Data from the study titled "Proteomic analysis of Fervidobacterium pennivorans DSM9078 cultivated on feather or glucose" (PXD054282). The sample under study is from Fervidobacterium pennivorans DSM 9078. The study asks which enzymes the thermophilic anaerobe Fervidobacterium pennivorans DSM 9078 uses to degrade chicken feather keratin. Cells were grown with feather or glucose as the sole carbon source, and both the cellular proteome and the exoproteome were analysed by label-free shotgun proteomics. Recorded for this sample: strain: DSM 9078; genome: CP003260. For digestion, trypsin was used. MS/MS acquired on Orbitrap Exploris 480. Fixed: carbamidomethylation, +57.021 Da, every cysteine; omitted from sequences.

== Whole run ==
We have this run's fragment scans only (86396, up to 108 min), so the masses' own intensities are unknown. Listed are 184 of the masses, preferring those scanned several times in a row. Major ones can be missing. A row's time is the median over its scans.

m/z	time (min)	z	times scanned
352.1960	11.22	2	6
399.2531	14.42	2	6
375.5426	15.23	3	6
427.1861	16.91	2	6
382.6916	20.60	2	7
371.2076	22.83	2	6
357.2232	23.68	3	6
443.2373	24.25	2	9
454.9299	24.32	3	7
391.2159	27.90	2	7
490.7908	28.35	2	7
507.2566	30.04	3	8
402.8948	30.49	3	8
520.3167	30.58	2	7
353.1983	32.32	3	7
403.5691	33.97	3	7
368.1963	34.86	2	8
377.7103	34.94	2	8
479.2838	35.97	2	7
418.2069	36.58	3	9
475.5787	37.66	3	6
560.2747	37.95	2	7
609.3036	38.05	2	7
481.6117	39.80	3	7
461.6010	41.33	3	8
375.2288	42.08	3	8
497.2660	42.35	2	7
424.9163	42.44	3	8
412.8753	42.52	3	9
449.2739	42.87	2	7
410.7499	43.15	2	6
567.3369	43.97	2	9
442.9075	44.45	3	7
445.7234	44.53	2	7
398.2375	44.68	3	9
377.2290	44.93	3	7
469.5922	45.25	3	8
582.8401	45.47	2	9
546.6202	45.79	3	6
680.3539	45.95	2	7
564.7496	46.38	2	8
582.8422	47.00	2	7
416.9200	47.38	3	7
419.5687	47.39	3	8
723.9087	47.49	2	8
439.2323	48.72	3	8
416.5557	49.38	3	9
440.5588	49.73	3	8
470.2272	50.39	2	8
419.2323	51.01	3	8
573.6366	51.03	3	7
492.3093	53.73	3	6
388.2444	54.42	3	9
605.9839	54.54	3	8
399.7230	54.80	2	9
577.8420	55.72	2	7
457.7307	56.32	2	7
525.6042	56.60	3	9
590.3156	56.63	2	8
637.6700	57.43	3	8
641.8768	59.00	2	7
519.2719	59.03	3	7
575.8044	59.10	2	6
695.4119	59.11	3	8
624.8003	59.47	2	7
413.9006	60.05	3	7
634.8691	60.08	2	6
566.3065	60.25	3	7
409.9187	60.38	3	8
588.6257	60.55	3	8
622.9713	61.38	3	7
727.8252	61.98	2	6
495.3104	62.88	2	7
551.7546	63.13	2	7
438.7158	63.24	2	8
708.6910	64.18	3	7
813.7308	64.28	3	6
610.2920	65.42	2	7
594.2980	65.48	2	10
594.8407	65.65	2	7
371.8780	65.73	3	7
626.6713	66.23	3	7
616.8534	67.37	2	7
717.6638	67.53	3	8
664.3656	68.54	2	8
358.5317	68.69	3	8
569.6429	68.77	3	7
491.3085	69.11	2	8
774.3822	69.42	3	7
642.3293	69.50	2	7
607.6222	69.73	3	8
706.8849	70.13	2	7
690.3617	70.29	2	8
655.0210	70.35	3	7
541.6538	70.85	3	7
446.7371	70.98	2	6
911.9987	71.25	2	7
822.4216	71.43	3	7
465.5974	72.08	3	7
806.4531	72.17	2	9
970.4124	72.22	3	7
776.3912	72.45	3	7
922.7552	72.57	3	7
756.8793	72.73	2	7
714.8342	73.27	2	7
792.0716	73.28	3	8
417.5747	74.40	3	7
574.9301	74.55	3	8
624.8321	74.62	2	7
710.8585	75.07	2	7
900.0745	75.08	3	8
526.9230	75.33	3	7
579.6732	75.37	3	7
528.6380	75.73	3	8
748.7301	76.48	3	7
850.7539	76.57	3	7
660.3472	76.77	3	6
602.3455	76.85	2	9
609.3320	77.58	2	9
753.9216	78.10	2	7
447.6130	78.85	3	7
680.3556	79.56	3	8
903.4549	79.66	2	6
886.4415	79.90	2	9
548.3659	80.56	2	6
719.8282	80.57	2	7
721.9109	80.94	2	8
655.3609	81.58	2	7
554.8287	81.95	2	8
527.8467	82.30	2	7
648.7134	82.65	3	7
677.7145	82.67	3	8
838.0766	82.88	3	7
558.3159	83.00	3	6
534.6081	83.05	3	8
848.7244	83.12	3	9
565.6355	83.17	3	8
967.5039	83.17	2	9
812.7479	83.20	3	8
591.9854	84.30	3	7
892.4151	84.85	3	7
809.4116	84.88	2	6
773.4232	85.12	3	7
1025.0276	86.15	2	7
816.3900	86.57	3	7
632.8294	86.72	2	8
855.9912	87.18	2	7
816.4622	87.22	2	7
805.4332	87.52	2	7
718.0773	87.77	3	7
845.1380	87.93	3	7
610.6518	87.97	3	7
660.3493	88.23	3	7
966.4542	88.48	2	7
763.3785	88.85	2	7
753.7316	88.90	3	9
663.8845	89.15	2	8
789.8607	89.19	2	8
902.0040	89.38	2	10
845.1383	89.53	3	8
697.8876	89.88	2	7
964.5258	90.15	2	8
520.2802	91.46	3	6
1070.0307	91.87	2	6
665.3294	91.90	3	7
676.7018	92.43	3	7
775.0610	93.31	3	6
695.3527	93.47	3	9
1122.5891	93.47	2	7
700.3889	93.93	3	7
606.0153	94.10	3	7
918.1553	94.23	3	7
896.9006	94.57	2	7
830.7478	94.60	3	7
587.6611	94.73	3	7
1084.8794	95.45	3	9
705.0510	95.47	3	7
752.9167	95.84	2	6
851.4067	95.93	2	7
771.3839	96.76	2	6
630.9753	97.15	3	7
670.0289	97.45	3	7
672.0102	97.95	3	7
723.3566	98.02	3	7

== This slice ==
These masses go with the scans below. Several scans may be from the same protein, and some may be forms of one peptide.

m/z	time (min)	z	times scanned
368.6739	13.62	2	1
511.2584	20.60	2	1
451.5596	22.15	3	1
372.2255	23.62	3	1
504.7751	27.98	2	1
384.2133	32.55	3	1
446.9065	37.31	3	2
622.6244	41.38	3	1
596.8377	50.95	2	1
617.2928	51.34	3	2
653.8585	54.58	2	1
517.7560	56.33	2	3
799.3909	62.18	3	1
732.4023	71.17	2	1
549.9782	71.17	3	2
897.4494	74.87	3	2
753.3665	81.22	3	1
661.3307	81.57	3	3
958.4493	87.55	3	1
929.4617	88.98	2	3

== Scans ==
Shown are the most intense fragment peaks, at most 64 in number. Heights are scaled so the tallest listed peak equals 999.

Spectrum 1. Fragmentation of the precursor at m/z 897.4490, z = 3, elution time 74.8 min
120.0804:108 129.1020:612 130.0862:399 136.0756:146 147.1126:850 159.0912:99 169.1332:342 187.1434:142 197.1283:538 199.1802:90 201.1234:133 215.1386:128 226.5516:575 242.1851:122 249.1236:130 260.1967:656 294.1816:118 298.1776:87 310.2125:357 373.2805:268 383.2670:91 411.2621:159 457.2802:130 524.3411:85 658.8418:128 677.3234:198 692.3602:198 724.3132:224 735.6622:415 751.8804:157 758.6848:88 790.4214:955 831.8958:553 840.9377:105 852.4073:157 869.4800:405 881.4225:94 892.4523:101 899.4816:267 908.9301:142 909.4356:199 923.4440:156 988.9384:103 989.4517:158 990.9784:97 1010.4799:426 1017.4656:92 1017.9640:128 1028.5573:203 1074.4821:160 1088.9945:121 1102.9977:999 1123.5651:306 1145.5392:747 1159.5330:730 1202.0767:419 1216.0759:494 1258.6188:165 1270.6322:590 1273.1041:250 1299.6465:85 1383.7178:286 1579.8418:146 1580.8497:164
Rank 1: YIREDRWPTVWCPGCGNGIILK
ID confidence: 99%
Competing matches: none in contention
Matched peaks: {"y1-H2O": 129.1020, "y1-NH3": 130.0862, "immonium Y": 136.0756, "y1": 147.1126, "immonium W": 159.0912, "y3²⁺": 187.1434, "y2-H2O": 242.1851, "y2": 260.1967, "int PTV": 298.1776, "y3": 373.2805, "b10²⁺": 658.8418, "b5": 677.3234, "b11²⁺": 751.8804, "b12²⁺": 831.8958, "b14²⁺": 908.9301, "b14²⁺ 13C": 909.4356, "b15²⁺": 988.9384, "b16²⁺": 1017.4656, "b16²⁺ 13C": 1017.9640, "y10": 1028.5573, "b17²⁺": 1074.4821, "b18²⁺": 1102.9977, "b19²⁺": 1159.5330, "b20²⁺": 1216.0759, "b10-NH3": 1299.6465}

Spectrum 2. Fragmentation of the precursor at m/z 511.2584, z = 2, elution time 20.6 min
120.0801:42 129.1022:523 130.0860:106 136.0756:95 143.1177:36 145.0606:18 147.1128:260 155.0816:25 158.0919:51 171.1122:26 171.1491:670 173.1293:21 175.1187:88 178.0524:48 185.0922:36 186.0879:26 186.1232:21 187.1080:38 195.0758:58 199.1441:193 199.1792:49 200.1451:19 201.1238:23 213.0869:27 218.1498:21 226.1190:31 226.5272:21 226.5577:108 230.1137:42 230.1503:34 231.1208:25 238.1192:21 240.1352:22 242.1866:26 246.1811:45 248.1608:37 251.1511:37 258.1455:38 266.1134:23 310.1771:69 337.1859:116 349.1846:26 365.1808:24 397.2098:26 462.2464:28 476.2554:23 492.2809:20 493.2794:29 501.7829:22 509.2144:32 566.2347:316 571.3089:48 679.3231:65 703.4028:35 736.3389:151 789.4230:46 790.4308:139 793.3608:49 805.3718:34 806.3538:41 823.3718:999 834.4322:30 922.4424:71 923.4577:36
Rank 1: VVSGIGCSSR
ID confidence: 99%
Competing matches: none in contention
Matched peaks: {"int GI-CO": 143.1177, "int SG": 145.0606, "y1-NH3": 158.0919, "int GI": 171.1122, "a2": 171.1491, "y1": 175.1187, "int VS": 187.1080, "b2": 199.1441, "b2 13C": 200.1451, "int SGI-H2O": 240.1352, "int SGI": 258.1455, "y3": 349.1846, "y4": 509.2144, "y5": 566.2347, "y6": 679.3231, "y7": 736.3389, "y8-NH3": 806.3538, "y8": 823.3718, "y9": 922.4424}

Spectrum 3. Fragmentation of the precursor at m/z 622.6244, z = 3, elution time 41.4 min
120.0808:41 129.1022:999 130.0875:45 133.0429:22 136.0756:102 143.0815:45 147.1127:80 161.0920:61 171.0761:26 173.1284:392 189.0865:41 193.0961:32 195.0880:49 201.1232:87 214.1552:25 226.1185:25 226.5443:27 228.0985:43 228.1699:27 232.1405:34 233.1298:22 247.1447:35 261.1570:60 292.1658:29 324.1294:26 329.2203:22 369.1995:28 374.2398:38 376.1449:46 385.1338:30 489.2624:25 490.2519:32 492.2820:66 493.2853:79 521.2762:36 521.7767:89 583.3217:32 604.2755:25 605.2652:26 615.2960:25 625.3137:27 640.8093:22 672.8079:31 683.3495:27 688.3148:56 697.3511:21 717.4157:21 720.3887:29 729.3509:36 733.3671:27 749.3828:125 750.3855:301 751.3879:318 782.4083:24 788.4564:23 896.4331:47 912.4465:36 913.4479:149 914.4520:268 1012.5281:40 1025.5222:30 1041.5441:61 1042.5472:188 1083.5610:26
Rank 1: STGYLDFNTM[Oxidation]HTLHGR
ID confidence: 90%
Competing matches: none in contention
Matched peaks: {"immonium F": 120.0808, "immonium Y": 136.0756, "a2": 161.0920, "b2-H2O": 171.0761, "b2": 189.0865, "b3-H2O": 228.0985, "y2": 232.1405, "y4-NH3²⁺": 233.1298, "y5²⁺": 292.1658, "y3": 369.1995, "y10²⁺": 615.2960, "y11-CH4SO²⁺": 640.8093, "y11²⁺": 672.8079, "y12-CH4SO²⁺": 697.3511, "y6": 720.3887, "y12²⁺": 729.3509}

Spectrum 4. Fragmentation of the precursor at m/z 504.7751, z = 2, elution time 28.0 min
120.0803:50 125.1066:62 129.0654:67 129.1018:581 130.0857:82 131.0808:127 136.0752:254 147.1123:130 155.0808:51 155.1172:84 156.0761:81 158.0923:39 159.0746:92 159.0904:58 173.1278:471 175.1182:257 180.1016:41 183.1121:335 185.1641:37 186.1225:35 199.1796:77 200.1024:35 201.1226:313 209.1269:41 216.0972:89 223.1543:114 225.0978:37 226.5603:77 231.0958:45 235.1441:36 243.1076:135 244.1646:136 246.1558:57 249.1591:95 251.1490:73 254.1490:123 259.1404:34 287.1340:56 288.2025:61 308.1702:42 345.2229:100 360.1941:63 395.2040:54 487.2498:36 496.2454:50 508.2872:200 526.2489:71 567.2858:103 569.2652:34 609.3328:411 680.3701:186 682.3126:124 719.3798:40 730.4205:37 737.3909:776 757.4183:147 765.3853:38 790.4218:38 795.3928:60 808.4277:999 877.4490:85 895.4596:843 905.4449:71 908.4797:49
Rank 1: LSAGATYVAR
ID confidence: 99%
Competing matches: none in contention
Matched peaks: {"int AG": 129.0654, "int SA-CO": 131.0808, "immonium Y": 136.0752, "y1-NH3": 158.0923, "int SA": 159.0746, "a2": 173.1278, "y1": 175.1182, "b2-H2O": 183.1121, "int AGA": 200.1024, "b2": 201.1226, "int SAG": 216.0972, "a3": 244.1646, "y2": 246.1558, "b3-H2O": 254.1490, "int SAGA": 287.1340, "y3": 345.2229, "y7-H2O²⁺": 360.1941, "y4": 508.2872, "y5": 609.3328, "y6": 680.3701, "y7-H2O": 719.3798, "y7": 737.3909, "y8-H2O": 790.4218, "y8": 808.4277, "y9-H2O": 877.4490, "y9": 895.4596}

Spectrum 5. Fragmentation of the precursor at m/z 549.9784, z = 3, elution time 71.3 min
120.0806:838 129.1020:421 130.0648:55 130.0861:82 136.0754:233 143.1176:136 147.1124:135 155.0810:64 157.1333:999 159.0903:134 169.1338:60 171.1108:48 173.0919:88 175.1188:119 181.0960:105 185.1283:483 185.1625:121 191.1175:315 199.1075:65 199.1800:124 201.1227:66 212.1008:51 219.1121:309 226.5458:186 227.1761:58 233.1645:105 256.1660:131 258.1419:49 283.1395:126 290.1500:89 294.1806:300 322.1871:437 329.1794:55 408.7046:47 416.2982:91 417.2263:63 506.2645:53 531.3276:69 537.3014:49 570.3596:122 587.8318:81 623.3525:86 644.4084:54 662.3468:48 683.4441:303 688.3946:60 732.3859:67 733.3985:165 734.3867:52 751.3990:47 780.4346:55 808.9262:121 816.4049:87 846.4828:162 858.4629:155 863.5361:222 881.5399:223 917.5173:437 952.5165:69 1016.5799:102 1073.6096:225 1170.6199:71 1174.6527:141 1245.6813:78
Rank 1: AIAFATGVALARPDFK
ID confidence: 99%
Competing matches: none in contention
Matched peaks: {"immonium F": 120.0806, "y1-H2O": 129.1020, "y1-NH3": 130.0861, "int VA-CO": 143.1176, "y1": 147.1124, "int AT-H2O": 155.0810, "a2": 157.1333, "int VA": 171.1108, "int AT": 173.0919, "b2": 185.1283, "int AF-CO": 191.1175, "int AF": 219.1121, "b3": 256.1660, "int TGV": 258.1419, "int AFA": 290.1500, "y2": 294.1806, "int ATGV": 329.1794, "y4": 506.2645, "y10²⁺": 537.3014, "y11²⁺": 587.8318, "y12²⁺": 623.3525, "y6": 733.3985, "y15-NH3²⁺": 780.4346, "y7": 846.4828, "y8": 917.5173, "y9": 1016.5799, "y10": 1073.6096, "y11": 1174.6527, "y12": 1245.6813}

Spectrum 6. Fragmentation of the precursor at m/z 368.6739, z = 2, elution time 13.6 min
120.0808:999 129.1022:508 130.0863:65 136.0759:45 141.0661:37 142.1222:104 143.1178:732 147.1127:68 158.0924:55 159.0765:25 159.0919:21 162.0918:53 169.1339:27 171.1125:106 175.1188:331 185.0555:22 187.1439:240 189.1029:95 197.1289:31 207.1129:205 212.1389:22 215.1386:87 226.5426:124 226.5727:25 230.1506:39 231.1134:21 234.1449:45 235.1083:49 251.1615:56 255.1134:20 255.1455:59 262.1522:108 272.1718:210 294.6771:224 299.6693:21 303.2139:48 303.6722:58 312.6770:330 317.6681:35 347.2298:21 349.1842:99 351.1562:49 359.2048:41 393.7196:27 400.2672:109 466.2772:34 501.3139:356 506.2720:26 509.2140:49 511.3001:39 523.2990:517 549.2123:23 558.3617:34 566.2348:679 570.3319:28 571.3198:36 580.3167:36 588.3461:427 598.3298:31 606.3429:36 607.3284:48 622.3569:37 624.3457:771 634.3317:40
Compared with scan 2, this peptide measures about 285.17 Da lighter. The peaks in common include scan 2's y1, y3, y4 and y5.
Rank 1: GIGCSSR
ID confidence: 95%
Competing matches: none in contention
Matched peaks: {"a2": 143.1178, "y1-NH3": 158.0924, "b2": 171.1125, "y1": 175.1188, "y4²⁺": 255.1134, "y2": 262.1522, "y3": 349.1842, "y4": 509.2140, "y5-NH3": 549.2123, "y5": 566.2348}

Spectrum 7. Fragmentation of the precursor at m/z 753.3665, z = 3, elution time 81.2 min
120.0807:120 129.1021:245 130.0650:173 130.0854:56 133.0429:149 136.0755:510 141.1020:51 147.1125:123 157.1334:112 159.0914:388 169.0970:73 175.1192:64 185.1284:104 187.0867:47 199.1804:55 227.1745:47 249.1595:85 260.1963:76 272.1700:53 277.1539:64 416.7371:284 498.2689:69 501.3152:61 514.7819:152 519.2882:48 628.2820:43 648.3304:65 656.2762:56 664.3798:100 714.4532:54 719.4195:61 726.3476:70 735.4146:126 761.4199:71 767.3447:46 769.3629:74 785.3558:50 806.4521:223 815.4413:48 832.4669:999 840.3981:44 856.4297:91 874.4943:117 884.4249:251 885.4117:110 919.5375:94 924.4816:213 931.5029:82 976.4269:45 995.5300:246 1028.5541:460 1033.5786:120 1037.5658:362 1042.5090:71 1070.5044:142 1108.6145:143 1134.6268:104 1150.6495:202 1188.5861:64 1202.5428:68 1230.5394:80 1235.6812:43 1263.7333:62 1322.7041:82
Against scan 1, this peptide measures about 432.25 Da lighter. Shared peaks include that scan's y1, y2 and y10.
Rank 1: EDRWPTVWCPGCGNGIILK
ID confidence: 99%
Competing matches: none in contention
Matched peaks: {"y1-H2O": 129.1021, "y1-NH3": 130.0854, "immonium C(cam)": 133.0429, "y1": 147.1125, "immonium W": 159.0914, "y2": 260.1963, "y10²⁺": 514.7819, "y7": 714.4532, "b6-H2O": 767.3447, "b6": 785.3558, "a7": 856.4297, "b7": 884.4249, "y9": 931.5029, "y10": 1028.5541, "a8": 1042.5090, "b8": 1070.5044, "y11": 1188.5861, "a9": 1202.5428, "b9": 1230.5394}
Looks chimeric with: YLLKDYGALLLYPAYTKPR/3 at m/z 753.42, with y1 175.1192, y2 272.1700, b2 277.1539, y4 501.3152, y5 664.3798, y6 735.4146, y7 832.4669, b8 924.4816, y8 995.5300, b9 1037.5658, y9 1108.6145, b10 1150.6495, b11 1263.7333

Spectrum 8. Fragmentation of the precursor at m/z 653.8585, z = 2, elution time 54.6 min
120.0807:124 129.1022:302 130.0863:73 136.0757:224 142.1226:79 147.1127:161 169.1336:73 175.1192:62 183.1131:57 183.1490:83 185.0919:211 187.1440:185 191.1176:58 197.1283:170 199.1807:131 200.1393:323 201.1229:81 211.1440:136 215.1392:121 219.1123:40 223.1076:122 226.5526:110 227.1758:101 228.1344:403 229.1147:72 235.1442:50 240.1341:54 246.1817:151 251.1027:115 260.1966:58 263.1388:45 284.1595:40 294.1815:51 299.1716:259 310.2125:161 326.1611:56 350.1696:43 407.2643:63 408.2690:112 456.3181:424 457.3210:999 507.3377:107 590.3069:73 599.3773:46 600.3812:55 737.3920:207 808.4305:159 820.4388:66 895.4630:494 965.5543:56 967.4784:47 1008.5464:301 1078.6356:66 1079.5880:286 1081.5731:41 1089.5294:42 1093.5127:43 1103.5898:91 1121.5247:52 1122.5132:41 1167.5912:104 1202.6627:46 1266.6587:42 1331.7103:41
Against scan 4, the neutral mass is about 298.17 Da heavier. Shared peaks include that scan's y1, y7, y8 and y9.
Rank 1: NLALSAGATYVAR
ID confidence: 99%
Competing matches: none in contention
Matched peaks: {"immonium Y": 136.0757, "y1": 175.1192, "a2": 200.1393, "b2": 228.1344, "b3": 299.1716, "y7": 737.3920, "y8": 808.4305, "y9": 895.4630, "y10": 1008.5464, "y11": 1079.5880}

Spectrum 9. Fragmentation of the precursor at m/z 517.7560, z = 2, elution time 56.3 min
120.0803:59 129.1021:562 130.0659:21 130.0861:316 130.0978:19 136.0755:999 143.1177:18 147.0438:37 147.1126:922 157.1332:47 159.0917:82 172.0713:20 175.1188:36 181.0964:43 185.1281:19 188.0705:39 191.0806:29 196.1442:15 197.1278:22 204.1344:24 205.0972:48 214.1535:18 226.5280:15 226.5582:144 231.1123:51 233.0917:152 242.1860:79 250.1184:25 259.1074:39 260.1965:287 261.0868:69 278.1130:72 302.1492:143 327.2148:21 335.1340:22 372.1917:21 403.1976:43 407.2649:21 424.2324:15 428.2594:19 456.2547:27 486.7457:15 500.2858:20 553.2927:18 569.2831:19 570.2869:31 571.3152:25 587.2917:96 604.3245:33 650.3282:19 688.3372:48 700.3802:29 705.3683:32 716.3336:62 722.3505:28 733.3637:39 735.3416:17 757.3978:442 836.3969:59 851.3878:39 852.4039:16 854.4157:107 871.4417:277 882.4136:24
Rank 1: YNGLREPW
ID confidence: 99%
Competing matches: none in contention
Matched peaks: {"immonium Y": 136.0755, "immonium W": 159.0917, "int NG": 172.0713, "y1": 205.0972, "a2": 250.1184, "b2-NH3": 261.0868, "b2": 278.1130, "y2": 302.1492, "int GLR": 327.2148, "b3": 335.1340, "int GLRE": 456.2547, "y4-H2O": 569.2831, "y4": 587.2917, "b5": 604.3245, "y5": 700.3802, "a6": 705.3683, "b6-NH3": 716.3336, "b6": 733.3637, "y6": 757.3978, "y7-NH3": 854.4157, "y7": 871.4417}

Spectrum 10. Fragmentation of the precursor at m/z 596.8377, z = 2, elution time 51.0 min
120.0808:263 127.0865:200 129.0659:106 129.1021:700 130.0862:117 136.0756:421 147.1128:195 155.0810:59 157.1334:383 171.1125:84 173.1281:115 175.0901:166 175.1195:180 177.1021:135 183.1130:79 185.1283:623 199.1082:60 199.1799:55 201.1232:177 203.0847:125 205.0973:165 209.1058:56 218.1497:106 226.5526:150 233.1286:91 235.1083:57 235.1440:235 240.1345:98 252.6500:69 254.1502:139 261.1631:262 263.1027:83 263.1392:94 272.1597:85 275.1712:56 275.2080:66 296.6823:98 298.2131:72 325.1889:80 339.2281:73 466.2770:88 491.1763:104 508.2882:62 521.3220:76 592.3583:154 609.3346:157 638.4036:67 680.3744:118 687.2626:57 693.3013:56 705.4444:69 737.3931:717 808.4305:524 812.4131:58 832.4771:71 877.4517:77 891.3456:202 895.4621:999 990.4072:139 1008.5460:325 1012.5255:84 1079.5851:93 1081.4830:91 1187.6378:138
Relative to scan 8, this peptide measures about 114.04 Da lighter. The peaks in common include scan 8's y1, y7, y8, y9, y10 and y11. Moved by the same mass: that scan's b3 to 185.1283 (b2 here).
Rank 1: LALSAGATYVAR
ID confidence: 99%
Competing matches: none in contention
Matched peaks: {"int AG": 129.0659, "immonium Y": 136.0756, "a2": 157.1334, "int VA": 171.1125, "int LS-CO": 173.1281, "y1": 175.1195, "int LS-H2O": 183.1130, "b2": 185.1283, "int LS": 201.1232, "int YV-CO": 235.1440, "int ALS-H2O": 254.1502, "int YV": 263.1392, "int ALS": 272.1597, "b3": 298.2131, "y4": 508.2882, "y5": 609.3346, "y6": 680.3744, "y7": 737.3931, "y8": 808.4305, "y9-H2O": 877.4517, "y9": 895.4621, "y10": 1008.5460, "y11": 1079.5851}

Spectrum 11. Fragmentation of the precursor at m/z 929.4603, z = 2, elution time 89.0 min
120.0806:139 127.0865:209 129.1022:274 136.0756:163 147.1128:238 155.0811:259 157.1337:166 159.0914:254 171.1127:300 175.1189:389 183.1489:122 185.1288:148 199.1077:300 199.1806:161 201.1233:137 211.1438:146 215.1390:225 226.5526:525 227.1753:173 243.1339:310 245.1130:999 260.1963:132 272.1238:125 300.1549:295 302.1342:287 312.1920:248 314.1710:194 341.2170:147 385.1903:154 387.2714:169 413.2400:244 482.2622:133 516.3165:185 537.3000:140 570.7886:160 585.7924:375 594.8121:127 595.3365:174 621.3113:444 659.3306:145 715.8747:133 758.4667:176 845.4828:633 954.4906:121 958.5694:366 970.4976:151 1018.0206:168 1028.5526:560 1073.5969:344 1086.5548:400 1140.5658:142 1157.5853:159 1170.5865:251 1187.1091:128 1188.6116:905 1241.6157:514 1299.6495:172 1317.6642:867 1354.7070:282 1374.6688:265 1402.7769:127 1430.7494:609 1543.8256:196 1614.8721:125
Against scan 7, the neutral mass is about 400.17 Da lighter. Shared peaks include scan 7's y1, y2 and y10. Moved by the same mass: that scan's b6 to 385.1903 (b3 here).
Rank 1: WPTVWCPGCGNGIILK
ID confidence: 90%
Competing matches: none in contention
Matched peaks: {"y1-H2O": 129.1022, "y1": 147.1128, "immonium W": 159.0914, "y2": 260.1963, "b3": 385.1903, "y10": 1028.5526, "y12": 1374.6688}
Looks chimeric with: TPLTSIHGYAEALLEDDLSNKELVR/3 at m/z 928.82, with y1 175.1189, b2 199.1077, b3 312.1920, y3 387.2714, b4 413.2400, y4 516.3165, y7 845.4828, y8 958.5694, b9 970.4976, y9 1073.5969, b11 1170.5865, b12 1241.6157, y11 1317.6642, b13 1354.7070, y12 1430.7494, y13 1543.8256, y14 1614.8721

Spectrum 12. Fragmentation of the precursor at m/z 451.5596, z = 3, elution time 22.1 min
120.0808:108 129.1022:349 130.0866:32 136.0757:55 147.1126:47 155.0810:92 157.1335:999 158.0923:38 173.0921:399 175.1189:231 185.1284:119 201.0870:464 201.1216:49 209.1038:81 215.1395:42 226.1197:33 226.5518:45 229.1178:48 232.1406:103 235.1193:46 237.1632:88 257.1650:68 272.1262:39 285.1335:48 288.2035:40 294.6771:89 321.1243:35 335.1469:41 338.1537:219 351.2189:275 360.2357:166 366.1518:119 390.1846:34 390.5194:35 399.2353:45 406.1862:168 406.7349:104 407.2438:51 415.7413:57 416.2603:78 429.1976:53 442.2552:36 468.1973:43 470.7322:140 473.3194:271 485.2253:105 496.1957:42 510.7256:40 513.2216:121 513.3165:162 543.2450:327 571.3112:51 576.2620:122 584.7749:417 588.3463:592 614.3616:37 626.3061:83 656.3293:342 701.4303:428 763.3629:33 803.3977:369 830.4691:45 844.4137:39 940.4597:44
Rank 1: AIGGNHFIHACR
ID confidence: 99%
Competing matches: none in contention
Matched peaks: {"immonium F": 120.0808, "a2": 157.1335, "y1-NH3": 158.0923, "y1": 175.1189, "b2": 185.1284, "y4²⁺": 272.1262, "y2": 335.1469, "int GGNH": 366.1518, "y10³⁺": 390.1846, "y10³⁺ 13C": 390.5194, "y3": 406.1862, "y7²⁺": 470.7322, "y4": 543.2450, "y10-NH3²⁺": 576.2620, "y10²⁺": 584.7749, "y5": 656.3293, "y6": 803.3977, "y7": 940.4597}

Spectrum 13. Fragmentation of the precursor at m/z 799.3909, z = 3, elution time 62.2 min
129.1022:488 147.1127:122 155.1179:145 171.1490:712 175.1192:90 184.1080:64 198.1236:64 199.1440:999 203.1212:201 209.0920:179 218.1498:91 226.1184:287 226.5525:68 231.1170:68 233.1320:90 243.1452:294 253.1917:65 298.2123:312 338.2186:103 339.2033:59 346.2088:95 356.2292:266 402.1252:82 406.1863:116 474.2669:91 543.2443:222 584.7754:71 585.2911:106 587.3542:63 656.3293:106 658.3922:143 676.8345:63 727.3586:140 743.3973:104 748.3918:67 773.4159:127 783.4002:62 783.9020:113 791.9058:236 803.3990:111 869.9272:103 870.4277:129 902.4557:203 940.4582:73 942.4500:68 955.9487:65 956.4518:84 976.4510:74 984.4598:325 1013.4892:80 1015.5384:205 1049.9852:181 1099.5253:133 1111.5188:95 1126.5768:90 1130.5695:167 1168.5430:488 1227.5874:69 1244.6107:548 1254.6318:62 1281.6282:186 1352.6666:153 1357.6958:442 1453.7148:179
Relative to scan 12, the neutral mass is about 1043.49 Da heavier. Shared peaks include that scan's y1, y3, y4, y5, y6, y7 and y10²⁺.
Rank 1: VVVMGGDGDITAIGGNHFIHACR
ID confidence: 99%
Competing matches: none in contention
Matched peaks: {"a2": 171.1490, "y1": 175.1192, "b2": 199.1440, "int VM-CO": 203.1212, "int VM": 231.1170, "b3": 298.2123, "y3": 406.1863, "y4": 543.2443, "y10²⁺": 584.7754, "y5": 656.3293, "y12²⁺": 676.8345, "y13²⁺": 727.3586, "y14²⁺": 783.9020, "y6": 803.3990, "y16²⁺": 869.9272, "y16²⁺ 13C": 870.4277, "y7": 940.4582, "y18²⁺": 955.9487, "y18²⁺ 13C": 956.4518, "y19²⁺": 984.4598, "y20²⁺": 1049.9852, "y21²⁺": 1099.5253, "y9": 1111.5188, "y10": 1168.5430, "y11": 1281.6282, "y12": 1352.6666, "y13": 1453.7148}

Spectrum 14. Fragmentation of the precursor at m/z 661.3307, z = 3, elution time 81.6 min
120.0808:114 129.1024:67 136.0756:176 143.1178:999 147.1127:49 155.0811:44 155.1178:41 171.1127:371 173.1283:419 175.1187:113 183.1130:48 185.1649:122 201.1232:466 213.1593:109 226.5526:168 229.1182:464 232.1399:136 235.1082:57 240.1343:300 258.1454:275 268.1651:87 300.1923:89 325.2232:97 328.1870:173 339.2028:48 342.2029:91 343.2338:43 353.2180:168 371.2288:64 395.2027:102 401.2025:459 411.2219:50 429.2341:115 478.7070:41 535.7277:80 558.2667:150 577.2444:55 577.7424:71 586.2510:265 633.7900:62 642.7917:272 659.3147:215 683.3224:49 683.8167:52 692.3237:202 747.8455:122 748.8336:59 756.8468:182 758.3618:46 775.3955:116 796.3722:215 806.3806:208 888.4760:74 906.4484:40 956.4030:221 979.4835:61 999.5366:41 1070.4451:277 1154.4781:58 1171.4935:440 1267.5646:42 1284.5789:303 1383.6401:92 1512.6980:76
Rank 1: GISIVEVLTNCHTYYGR
ID confidence: 99%
Competing matches: none in contention
Matched peaks: {"immonium Y": 136.0756, "a2": 143.1178, "b2": 171.1127, "int IS-CO": 173.1283, "y1": 175.1187, "int IS-H2O": 183.1130, "int IV-CO": 185.1649, "int IS": 201.1232, "int IV": 213.1593, "int VE": 229.1182, "y2": 232.1399, "b3-H2O": 240.1343, "b3": 258.1454, "int SIV": 300.1923, "int VEV": 328.1870, "int IVE": 342.2029, "a4": 343.2338, "b4-H2O": 353.2180, "b4": 371.2288, "y3": 395.2027, "int SIVE": 429.2341, "y7²⁺": 478.7070, "y8²⁺": 535.7277, "y4": 558.2667, "y9-H2O²⁺": 577.2444, "y9-NH3²⁺": 577.7424, "y9²⁺": 586.2510, "y10-H2O²⁺": 633.7900, "y10²⁺": 642.7917, "y5": 659.3147, "y11-H2O²⁺": 683.3224, "y11-NH3²⁺": 683.8167, "y11²⁺": 692.3237, "y12-H2O²⁺": 747.8455, "y12²⁺": 756.8468, "y6": 796.3722, "y13²⁺": 806.3806, "y15²⁺": 906.4484, "y7": 956.4030, "y8": 1070.4451, "y9": 1171.4935, "y10": 1284.5789, "y11": 1383.6401, "y12": 1512.6980}

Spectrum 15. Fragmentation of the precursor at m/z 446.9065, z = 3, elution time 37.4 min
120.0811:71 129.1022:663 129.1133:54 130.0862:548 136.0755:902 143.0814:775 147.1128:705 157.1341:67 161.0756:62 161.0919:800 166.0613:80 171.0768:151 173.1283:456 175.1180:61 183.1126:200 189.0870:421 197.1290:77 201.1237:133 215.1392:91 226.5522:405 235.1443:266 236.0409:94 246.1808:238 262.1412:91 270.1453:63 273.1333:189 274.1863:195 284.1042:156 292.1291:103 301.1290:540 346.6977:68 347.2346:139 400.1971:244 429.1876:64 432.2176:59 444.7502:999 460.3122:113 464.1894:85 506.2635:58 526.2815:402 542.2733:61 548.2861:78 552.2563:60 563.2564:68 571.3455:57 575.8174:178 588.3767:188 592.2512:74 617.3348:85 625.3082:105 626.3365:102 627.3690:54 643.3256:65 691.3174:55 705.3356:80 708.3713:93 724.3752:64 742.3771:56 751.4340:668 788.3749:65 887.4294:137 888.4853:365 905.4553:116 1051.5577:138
Rank 1: STVYHYQLTVK
ID confidence: 99%
Competing matches: none in contention
Matched peaks: {"y1-H2O": 129.1022, "y1-NH3": 130.0862, "immonium Y": 136.0755, "y1": 147.1128, "a2": 161.0919, "b2-H2O": 171.0768, "int TV-CO": 173.1283, "int TV-H2O": 183.1126, "b2": 189.0870, "int LT-H2O": 197.1290, "int TV": 201.1237, "int LT": 215.1392, "y2": 246.1808, "b3-H2O": 270.1453, "int YH-CO": 273.1333, "int YQ": 292.1291, "int YH": 301.1290, "int VYH": 400.1971, "int HYQ": 429.1876, "y7²⁺": 444.7502, "y4": 460.3122, "int YHY": 464.1894, "int YQLT": 506.2635, "y8²⁺": 526.2815, "int HYQL": 542.2733, "y5-NH3": 571.3455, "y9²⁺": 575.8174, "y5": 588.3767, "int YHYQ": 592.2512, "y10-H2O²⁺": 617.3348, "y10²⁺": 626.3365, "y6": 751.4340, "y7": 888.4853, "y8": 1051.5577}

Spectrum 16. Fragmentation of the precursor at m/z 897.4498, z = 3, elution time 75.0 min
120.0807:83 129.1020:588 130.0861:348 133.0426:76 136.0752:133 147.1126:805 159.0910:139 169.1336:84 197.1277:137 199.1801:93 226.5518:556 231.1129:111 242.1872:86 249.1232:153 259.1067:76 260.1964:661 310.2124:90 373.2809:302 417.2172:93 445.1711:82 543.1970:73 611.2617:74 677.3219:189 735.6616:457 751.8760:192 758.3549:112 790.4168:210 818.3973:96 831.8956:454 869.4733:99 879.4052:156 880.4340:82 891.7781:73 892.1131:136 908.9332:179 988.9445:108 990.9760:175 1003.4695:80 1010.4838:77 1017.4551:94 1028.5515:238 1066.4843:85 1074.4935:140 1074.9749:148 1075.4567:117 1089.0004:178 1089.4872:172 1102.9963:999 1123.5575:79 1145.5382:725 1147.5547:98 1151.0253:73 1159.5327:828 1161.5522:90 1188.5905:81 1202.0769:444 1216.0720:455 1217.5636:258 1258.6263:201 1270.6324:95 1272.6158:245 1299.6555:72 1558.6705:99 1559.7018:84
Same precursor as scan 1 and at about the same time. Recurring here: that scan's b17²⁺, b18²⁺, b19²⁺, b20²⁺, y1, y2, y3 and y10.
Rank 1: YIREDRWPTVWCPGCGNGIILK
ID confidence: 99%
Competing matches: none in contention
Matched peaks: {"y1-H2O": 129.1020, "y1-NH3": 130.0861, "immonium C(cam)": 133.0426, "immonium Y": 136.0752, "y1": 147.1126, "immonium W": 159.0910, "y2-H2O": 242.1872, "y2": 260.1964, "y3": 373.2809, "b6²⁺": 417.2172, "int PGCGNG": 543.1970, "b5": 677.3219, "b11²⁺": 751.8760, "b12²⁺": 831.8956, "b13²⁺": 880.4340, "parent-NH3³⁺": 891.7781, "parent-NH3³⁺ 13C": 892.1131, "b14²⁺": 908.9332, "b15²⁺": 988.9445, "b16²⁺": 1017.4551, "y10": 1028.5515, "b17²⁺": 1074.4935, "b18²⁺": 1102.9963, "b19-NH3²⁺": 1151.0253, "b19²⁺": 1159.5327, "y11": 1188.5905, "b20²⁺": 1216.0720, "b21²⁺": 1272.6158, "b10-NH3": 1299.6555}

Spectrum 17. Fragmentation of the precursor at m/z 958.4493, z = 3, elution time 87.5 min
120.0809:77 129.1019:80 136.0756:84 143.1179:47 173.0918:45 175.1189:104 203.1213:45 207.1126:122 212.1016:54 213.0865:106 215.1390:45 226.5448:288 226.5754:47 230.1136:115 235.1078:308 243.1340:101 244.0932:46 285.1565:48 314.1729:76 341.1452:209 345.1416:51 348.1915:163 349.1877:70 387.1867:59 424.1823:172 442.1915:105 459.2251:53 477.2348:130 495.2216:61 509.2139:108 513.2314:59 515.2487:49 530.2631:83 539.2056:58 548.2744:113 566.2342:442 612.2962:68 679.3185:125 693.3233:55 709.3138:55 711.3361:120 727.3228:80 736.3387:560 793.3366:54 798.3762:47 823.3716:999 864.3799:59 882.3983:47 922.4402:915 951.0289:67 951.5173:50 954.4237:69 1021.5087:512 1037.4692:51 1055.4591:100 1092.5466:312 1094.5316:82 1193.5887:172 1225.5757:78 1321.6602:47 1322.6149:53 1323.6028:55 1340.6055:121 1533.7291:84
Against scan 2, the neutral mass is about 1851.82 Da heavier. The peaks in common include that scan's y1, y3, y4, y5, y6, y7, y8 and y9.
Rank 1: SFLEAYDQTGLDPDQTAVVSGIGCSSR
ID confidence: 99%
Competing matches: none in contention
Matched peaks: {"immonium F": 120.0809, "immonium Y": 136.0756, "int TA": 173.0918, "y1": 175.1189, "a2": 207.1126, "int QT-H2O": 212.1016, "int DP": 213.0865, "int LE-CO": 215.1390, "int QT": 230.1136, "b2": 235.1078, "int LE": 243.1340, "int DQ": 244.0932, "int LEA": 314.1729, "int PDQ": 341.1452, "int DQT": 345.1416, "b3": 348.1915, "y3": 349.1877, "int TGLD": 387.1867, "int PDQT": 442.1915, "b4-H2O": 459.2251, "b4": 477.2348, "y4": 509.2139, "int PDQTA": 513.2314, "b5-H2O": 530.2631, "b5": 548.2744, "y5": 566.2342, "int PDQTAV": 612.2962, "y6": 679.3185, "b6-H2O": 693.3233, "b6": 711.3361, "y7": 736.3387, "y8": 823.3716, "y9": 922.4402, "b8": 954.4237, "y10": 1021.5087, "b9-H2O": 1037.4692, "b9": 1055.4591, "y11": 1092.5466, "y12": 1193.5887, "b11": 1225.5757, "y13": 1321.6602, "b12": 1340.6055, "y15": 1533.7291}

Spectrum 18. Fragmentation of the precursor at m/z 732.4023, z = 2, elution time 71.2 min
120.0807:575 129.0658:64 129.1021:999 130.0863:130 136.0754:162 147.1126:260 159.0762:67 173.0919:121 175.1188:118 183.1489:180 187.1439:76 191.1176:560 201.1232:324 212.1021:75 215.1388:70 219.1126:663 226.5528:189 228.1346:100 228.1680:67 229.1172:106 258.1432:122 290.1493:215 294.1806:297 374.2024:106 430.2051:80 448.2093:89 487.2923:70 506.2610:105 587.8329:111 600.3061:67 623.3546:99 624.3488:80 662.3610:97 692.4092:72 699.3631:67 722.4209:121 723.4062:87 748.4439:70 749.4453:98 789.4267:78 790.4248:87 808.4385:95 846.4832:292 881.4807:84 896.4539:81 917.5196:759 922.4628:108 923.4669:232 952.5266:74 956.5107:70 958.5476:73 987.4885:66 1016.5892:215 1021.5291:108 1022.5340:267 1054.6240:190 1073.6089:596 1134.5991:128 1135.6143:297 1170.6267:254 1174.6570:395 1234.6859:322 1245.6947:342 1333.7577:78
Relative to scan 5, this peptide measures about 184.12 Da lighter. Recurring here: scan 5's y7, y8, y9, y10, y11, y11²⁺, y12 and y12²⁺.
Rank 1: AFATGVALARPDFK
ID confidence: 99%
Competing matches: none in contention
Matched peaks: {"immonium F": 120.0807, "y1-H2O": 129.1021, "y1-NH3": 130.0863, "y1": 147.1126, "int TG": 159.0762, "int AT": 173.0919, "a2": 191.1176, "b2": 219.1126, "int GVA": 228.1346, "int TGV": 258.1432, "b3": 290.1493, "y2": 294.1806, "b5-H2O": 430.2051, "y4": 506.2610, "y11²⁺": 587.8329, "y12²⁺": 623.3546, "y5": 662.3610, "y7": 846.4832, "y8": 917.5196, "b10": 958.5476, "y9": 1016.5892, "y10": 1073.6089, "b12": 1170.6267, "y11": 1174.6570, "y12": 1245.6947}

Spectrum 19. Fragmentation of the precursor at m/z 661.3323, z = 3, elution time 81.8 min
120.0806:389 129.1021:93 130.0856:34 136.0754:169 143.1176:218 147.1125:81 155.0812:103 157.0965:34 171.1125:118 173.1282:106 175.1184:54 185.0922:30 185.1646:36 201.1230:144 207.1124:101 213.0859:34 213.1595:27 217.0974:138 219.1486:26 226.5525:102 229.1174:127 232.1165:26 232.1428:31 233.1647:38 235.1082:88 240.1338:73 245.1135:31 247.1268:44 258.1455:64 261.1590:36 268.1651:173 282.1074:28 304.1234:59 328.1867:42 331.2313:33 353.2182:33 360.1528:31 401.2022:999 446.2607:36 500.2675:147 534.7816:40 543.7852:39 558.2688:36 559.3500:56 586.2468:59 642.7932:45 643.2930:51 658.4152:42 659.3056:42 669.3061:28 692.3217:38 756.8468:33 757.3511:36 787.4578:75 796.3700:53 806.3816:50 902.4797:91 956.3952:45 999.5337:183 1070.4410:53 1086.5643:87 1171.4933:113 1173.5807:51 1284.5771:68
Same precursor as scan 14 and at about the same time. The peaks in common include that scan's y8, y9, y9²⁺, y10, y10²⁺, y11²⁺, y12²⁺ and y13²⁺.
Rank 1: GISIVEVLTNCHTYYGR
ID confidence: 99%
Competing matches: none in contention
Matched peaks: {"immonium Y": 136.0754, "a2": 143.1176, "b2": 171.1125, "y1": 175.1184, "y2": 232.1428, "b3-H2O": 240.1338, "b3": 258.1455, "int VEV": 328.1867, "b4-H2O": 353.2182, "y4": 558.2688, "y9²⁺": 586.2468, "y10²⁺": 642.7932, "y10²⁺ 13C": 643.2930, "y5": 659.3056, "y11²⁺": 692.3217, "y12²⁺": 756.8468, "y12²⁺ 13C": 757.3511, "y6": 796.3700, "y13²⁺": 806.3816, "y7": 956.3952, "y8": 1070.4410, "y9": 1171.4933, "y10": 1284.5771}
Looks chimeric with: FSSPDEVLDALK/2 at m/z 660.84, with y1 147.1125, b2 235.1082, y3 331.2313, y4 446.2607, y6 658.4152, y7 787.4578, y8 902.4797, y9 999.5337, y10 1086.5643

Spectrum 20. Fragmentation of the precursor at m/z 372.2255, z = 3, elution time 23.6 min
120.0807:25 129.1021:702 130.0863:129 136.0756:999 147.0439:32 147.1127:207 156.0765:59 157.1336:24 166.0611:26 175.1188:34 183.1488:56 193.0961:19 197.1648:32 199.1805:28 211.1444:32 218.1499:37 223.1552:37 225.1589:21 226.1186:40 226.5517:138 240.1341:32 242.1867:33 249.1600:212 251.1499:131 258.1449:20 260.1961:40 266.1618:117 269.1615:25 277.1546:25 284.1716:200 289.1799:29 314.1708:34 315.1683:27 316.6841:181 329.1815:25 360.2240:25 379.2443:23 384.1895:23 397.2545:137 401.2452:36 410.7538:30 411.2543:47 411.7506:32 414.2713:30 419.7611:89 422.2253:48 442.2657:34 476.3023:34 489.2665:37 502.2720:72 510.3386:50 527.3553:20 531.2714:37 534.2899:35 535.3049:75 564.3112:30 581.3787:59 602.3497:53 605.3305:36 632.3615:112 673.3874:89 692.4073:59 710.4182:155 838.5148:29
Rank 1: YIKEALLHK
ID confidence: 99%
Competing matches: none in contention
Matched peaks: {"y1-H2O": 129.1021, "y1-NH3": 130.0863, "immonium Y": 136.0756, "y1": 147.1127, "int LH-CO": 223.1552, "int KE-H2O": 240.1341, "int IK": 242.1867, "a2": 249.1600, "int LH": 251.1499, "int KE": 258.1449, "y2-H2O": 266.1618, "b2": 277.1546, "y2": 284.1716, "int EAL": 314.1708, "int KEA": 329.1815, "y3-H2O": 379.2443, "y3": 397.2545, "y7-H2O²⁺": 410.7538, "y7²⁺": 419.7611, "int IKEA": 442.2657, "y8²⁺": 476.3023, "y4": 510.3386, "b4": 534.2899, "y5": 581.3787, "b5": 605.3305, "y6-H2O": 692.4073, "y6": 710.4182, "y7": 838.5148}

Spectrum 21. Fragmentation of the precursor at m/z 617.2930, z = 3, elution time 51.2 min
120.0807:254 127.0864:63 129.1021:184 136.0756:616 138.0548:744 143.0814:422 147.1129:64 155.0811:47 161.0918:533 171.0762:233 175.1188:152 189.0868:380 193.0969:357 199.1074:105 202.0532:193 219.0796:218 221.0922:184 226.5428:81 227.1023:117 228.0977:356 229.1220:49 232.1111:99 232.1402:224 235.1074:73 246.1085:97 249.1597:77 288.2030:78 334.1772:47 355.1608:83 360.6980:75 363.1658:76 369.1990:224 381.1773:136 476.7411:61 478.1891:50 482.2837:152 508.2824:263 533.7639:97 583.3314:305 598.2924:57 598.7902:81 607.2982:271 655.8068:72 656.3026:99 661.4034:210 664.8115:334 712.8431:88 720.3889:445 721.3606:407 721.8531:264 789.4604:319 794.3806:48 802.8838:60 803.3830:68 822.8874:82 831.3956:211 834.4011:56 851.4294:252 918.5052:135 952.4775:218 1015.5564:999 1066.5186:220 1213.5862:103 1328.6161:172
Against scan 3, this peptide measures about 15.99 Da lighter. Recurring here: scan 3's b2, y2, y3 and y6. Shifted by that mass, divided by the ion's charge: scan 3's y10²⁺ to 607.2982, y11²⁺ to 664.8115, y12²⁺ to 721.3606.
Rank 1: STGYLDFNTMHTLHGR
ID confidence: 99%
Competing matches: none in contention
Matched peaks: {"immonium F": 120.0807, "immonium Y": 136.0756, "a2": 161.0918, "b2-H2O": 171.0762, "y1": 175.1188, "b2": 189.0868, "int GY-CO": 193.0969, "int GY": 221.0922, "b3-H2O": 228.0977, "y2": 232.1402, "b3": 246.1085, "int GYL": 334.1772, "y6²⁺": 360.6980, "int FNT": 363.1658, "y3": 369.1990, "y8²⁺": 476.7411, "int DFNT": 478.1891, "y4": 482.2837, "y9²⁺": 533.7639, "y5": 583.3314, "y10-H2O²⁺": 598.2924, "y10-NH3²⁺": 598.7902, "y10²⁺": 607.2982, "y11-H2O²⁺": 655.8068, "y11-NH3²⁺": 656.3026, "y11²⁺": 664.8115, "y12-NH3²⁺": 712.8431, "y6": 720.3889, "y12²⁺": 721.3606, "y13²⁺": 802.8838, "y13²⁺ 13C": 803.3830, "y14-NH3²⁺": 822.8874, "y14²⁺": 831.3956, "y7-NH3": 834.4011, "y7": 851.4294, "y8": 952.4775, "y9": 1066.5186, "y10": 1213.5862, "y11": 1328.6161}

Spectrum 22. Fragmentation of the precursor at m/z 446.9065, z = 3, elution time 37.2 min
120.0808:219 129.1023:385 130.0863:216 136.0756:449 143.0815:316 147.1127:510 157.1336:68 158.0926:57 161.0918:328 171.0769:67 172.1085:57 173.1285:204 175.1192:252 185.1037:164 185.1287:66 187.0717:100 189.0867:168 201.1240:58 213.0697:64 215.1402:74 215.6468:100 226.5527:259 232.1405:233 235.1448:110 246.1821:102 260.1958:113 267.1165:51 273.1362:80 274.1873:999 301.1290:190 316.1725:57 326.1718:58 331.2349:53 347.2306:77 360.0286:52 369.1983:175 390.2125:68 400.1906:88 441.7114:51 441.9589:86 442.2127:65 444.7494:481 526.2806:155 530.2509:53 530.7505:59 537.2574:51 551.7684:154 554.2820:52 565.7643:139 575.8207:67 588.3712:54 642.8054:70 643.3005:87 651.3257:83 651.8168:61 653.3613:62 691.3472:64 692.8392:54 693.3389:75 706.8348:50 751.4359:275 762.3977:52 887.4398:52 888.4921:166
Same precursor as scan 15 and at about the same time. The peaks in common include scan 15's y1, y2, y5, y6, y7, y7²⁺, y8²⁺ and y9²⁺.
Rank 1: STVYHYQLTVK
ID confidence: 99%
Competing matches: none in contention
Matched peaks: {"y1-H2O": 129.1023, "y1-NH3": 130.0863, "immonium Y": 136.0756, "y1": 147.1127, "a2": 161.0918, "b2-H2O": 171.0769, "b2": 189.0867, "y2": 246.1821, "y3": 347.2306, "y7²⁺": 444.7494, "y8²⁺": 526.2806, "y9²⁺": 575.8207, "y5": 588.3712, "y6": 751.4359, "y7": 888.4921}

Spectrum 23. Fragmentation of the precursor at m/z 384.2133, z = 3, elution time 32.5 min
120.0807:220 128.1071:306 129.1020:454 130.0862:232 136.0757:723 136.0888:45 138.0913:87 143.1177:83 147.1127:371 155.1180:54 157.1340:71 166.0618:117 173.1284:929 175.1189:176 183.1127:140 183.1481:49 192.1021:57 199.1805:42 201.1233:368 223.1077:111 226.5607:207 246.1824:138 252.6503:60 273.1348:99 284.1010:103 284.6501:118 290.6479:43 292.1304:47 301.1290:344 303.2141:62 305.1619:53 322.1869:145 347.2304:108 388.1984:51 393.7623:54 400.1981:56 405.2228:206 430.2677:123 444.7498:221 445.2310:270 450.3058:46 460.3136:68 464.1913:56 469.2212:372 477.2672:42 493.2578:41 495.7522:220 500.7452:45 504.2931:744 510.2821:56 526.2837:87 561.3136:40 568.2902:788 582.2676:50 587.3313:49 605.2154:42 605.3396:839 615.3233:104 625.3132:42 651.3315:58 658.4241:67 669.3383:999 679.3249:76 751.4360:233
Compared with scan 15, this peptide measures about 188.08 Da lighter. Recurring here: scan 15's y1, y2, y4, y6, y7²⁺ and y8²⁺.
Rank 1: VYHYQLTVK
ID confidence: 99%
Competing matches: none in contention
Matched peaks: {"y1-H2O": 129.1020, "y1-NH3": 130.0862, "immonium Y": 136.0757, "y1": 147.1127, "y2": 246.1824, "y3": 347.2304, "b3": 400.1981, "y7²⁺": 444.7498, "y4": 460.3136, "y8²⁺": 526.2837, "y6": 751.4360}

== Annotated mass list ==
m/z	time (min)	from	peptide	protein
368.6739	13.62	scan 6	GIGCSSR	2-oxoacid:ferredoxin oxidoreductase, beta subunit (H9UCJ5)
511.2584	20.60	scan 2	VVSGIGCSSR	2-oxoacid:ferredoxin oxidoreductase, beta subunit (H9UCJ5)
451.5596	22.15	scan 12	AIGGNHFIHACR	2-oxoacid:ferredoxin oxidoreductase, beta subunit (H9UCJ5)
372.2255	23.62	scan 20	YIKEALLHK	2-oxoacid:ferredoxin oxidoreductase, beta subunit (H9UCJ5)
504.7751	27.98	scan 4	LSAGATYVAR	2-oxoacid:ferredoxin oxidoreductase, beta subunit (H9UCJ5)
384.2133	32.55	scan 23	VYHYQLTVK	2-oxoacid:ferredoxin oxidoreductase, beta subunit (H9UCJ5)
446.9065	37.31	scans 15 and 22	STVYHYQLTVK	2-oxoacid:ferredoxin oxidoreductase, beta subunit (H9UCJ5)
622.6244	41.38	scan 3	STGYLDFNTM[Oxidation]HTLHGR	2-oxoacid:ferredoxin oxidoreductase, beta subunit (H9UCJ5)
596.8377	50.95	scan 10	LALSAGATYVAR	2-oxoacid:ferredoxin oxidoreductase, beta subunit (H9UCJ5)
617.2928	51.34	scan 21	STGYLDFNTMHTLHGR	2-oxoacid:ferredoxin oxidoreductase, beta subunit (H9UCJ5)
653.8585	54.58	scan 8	NLALSAGATYVAR	2-oxoacid:ferredoxin oxidoreductase, beta subunit (H9UCJ5)
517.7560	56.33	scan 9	YNGLREPW	2-oxoacid:ferredoxin oxidoreductase, beta subunit (H9UCJ5)
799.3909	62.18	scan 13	VVVMGGDGDITAIGGNHFIHACR	2-oxoacid:ferredoxin oxidoreductase, beta subunit (H9UCJ5)
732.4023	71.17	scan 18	AFATGVALARPDFK	2-oxoacid:ferredoxin oxidoreductase, beta subunit (H9UCJ5)
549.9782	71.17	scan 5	AIAFATGVALARPDFK	2-oxoacid:ferredoxin oxidoreductase, beta subunit (H9UCJ5)
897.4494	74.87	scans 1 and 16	YIREDRWPTVWCPGCGNGIILK	2-oxoacid:ferredoxin oxidoreductase, beta subunit (H9UCJ5)
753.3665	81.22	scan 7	EDRWPTVWCPGCGNGIILK	2-oxoacid:ferredoxin oxidoreductase, beta subunit (H9UCJ5)
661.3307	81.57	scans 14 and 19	GISIVEVLTNCHTYYGR	2-oxoacid:ferredoxin oxidoreductase, beta subunit (H9UCJ5)
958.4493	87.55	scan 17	SFLEAYDQTGLDPDQTAVVSGIGCSSR	2-oxoacid:ferredoxin oxidoreductase, beta subunit (H9UCJ5)
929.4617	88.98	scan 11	WPTVWCPGCGNGIILK	2-oxoacid:ferredoxin oxidoreductase, beta subunit (H9UCJ5)

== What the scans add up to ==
- Scans 1, 2, 3, 4, 5, 6, 7, 8, 9, 10, 11, 12, 13, 14, 15, 16, 17, 18, 19, 20, 21, 22 and 23: 19 peptides of 2-oxoacid:ferredoxin oxidoreductase, beta subunit (Ferpe_1137, H9UCJ5). These scans cover residues 9-112 and 160-217 of its 274 residues.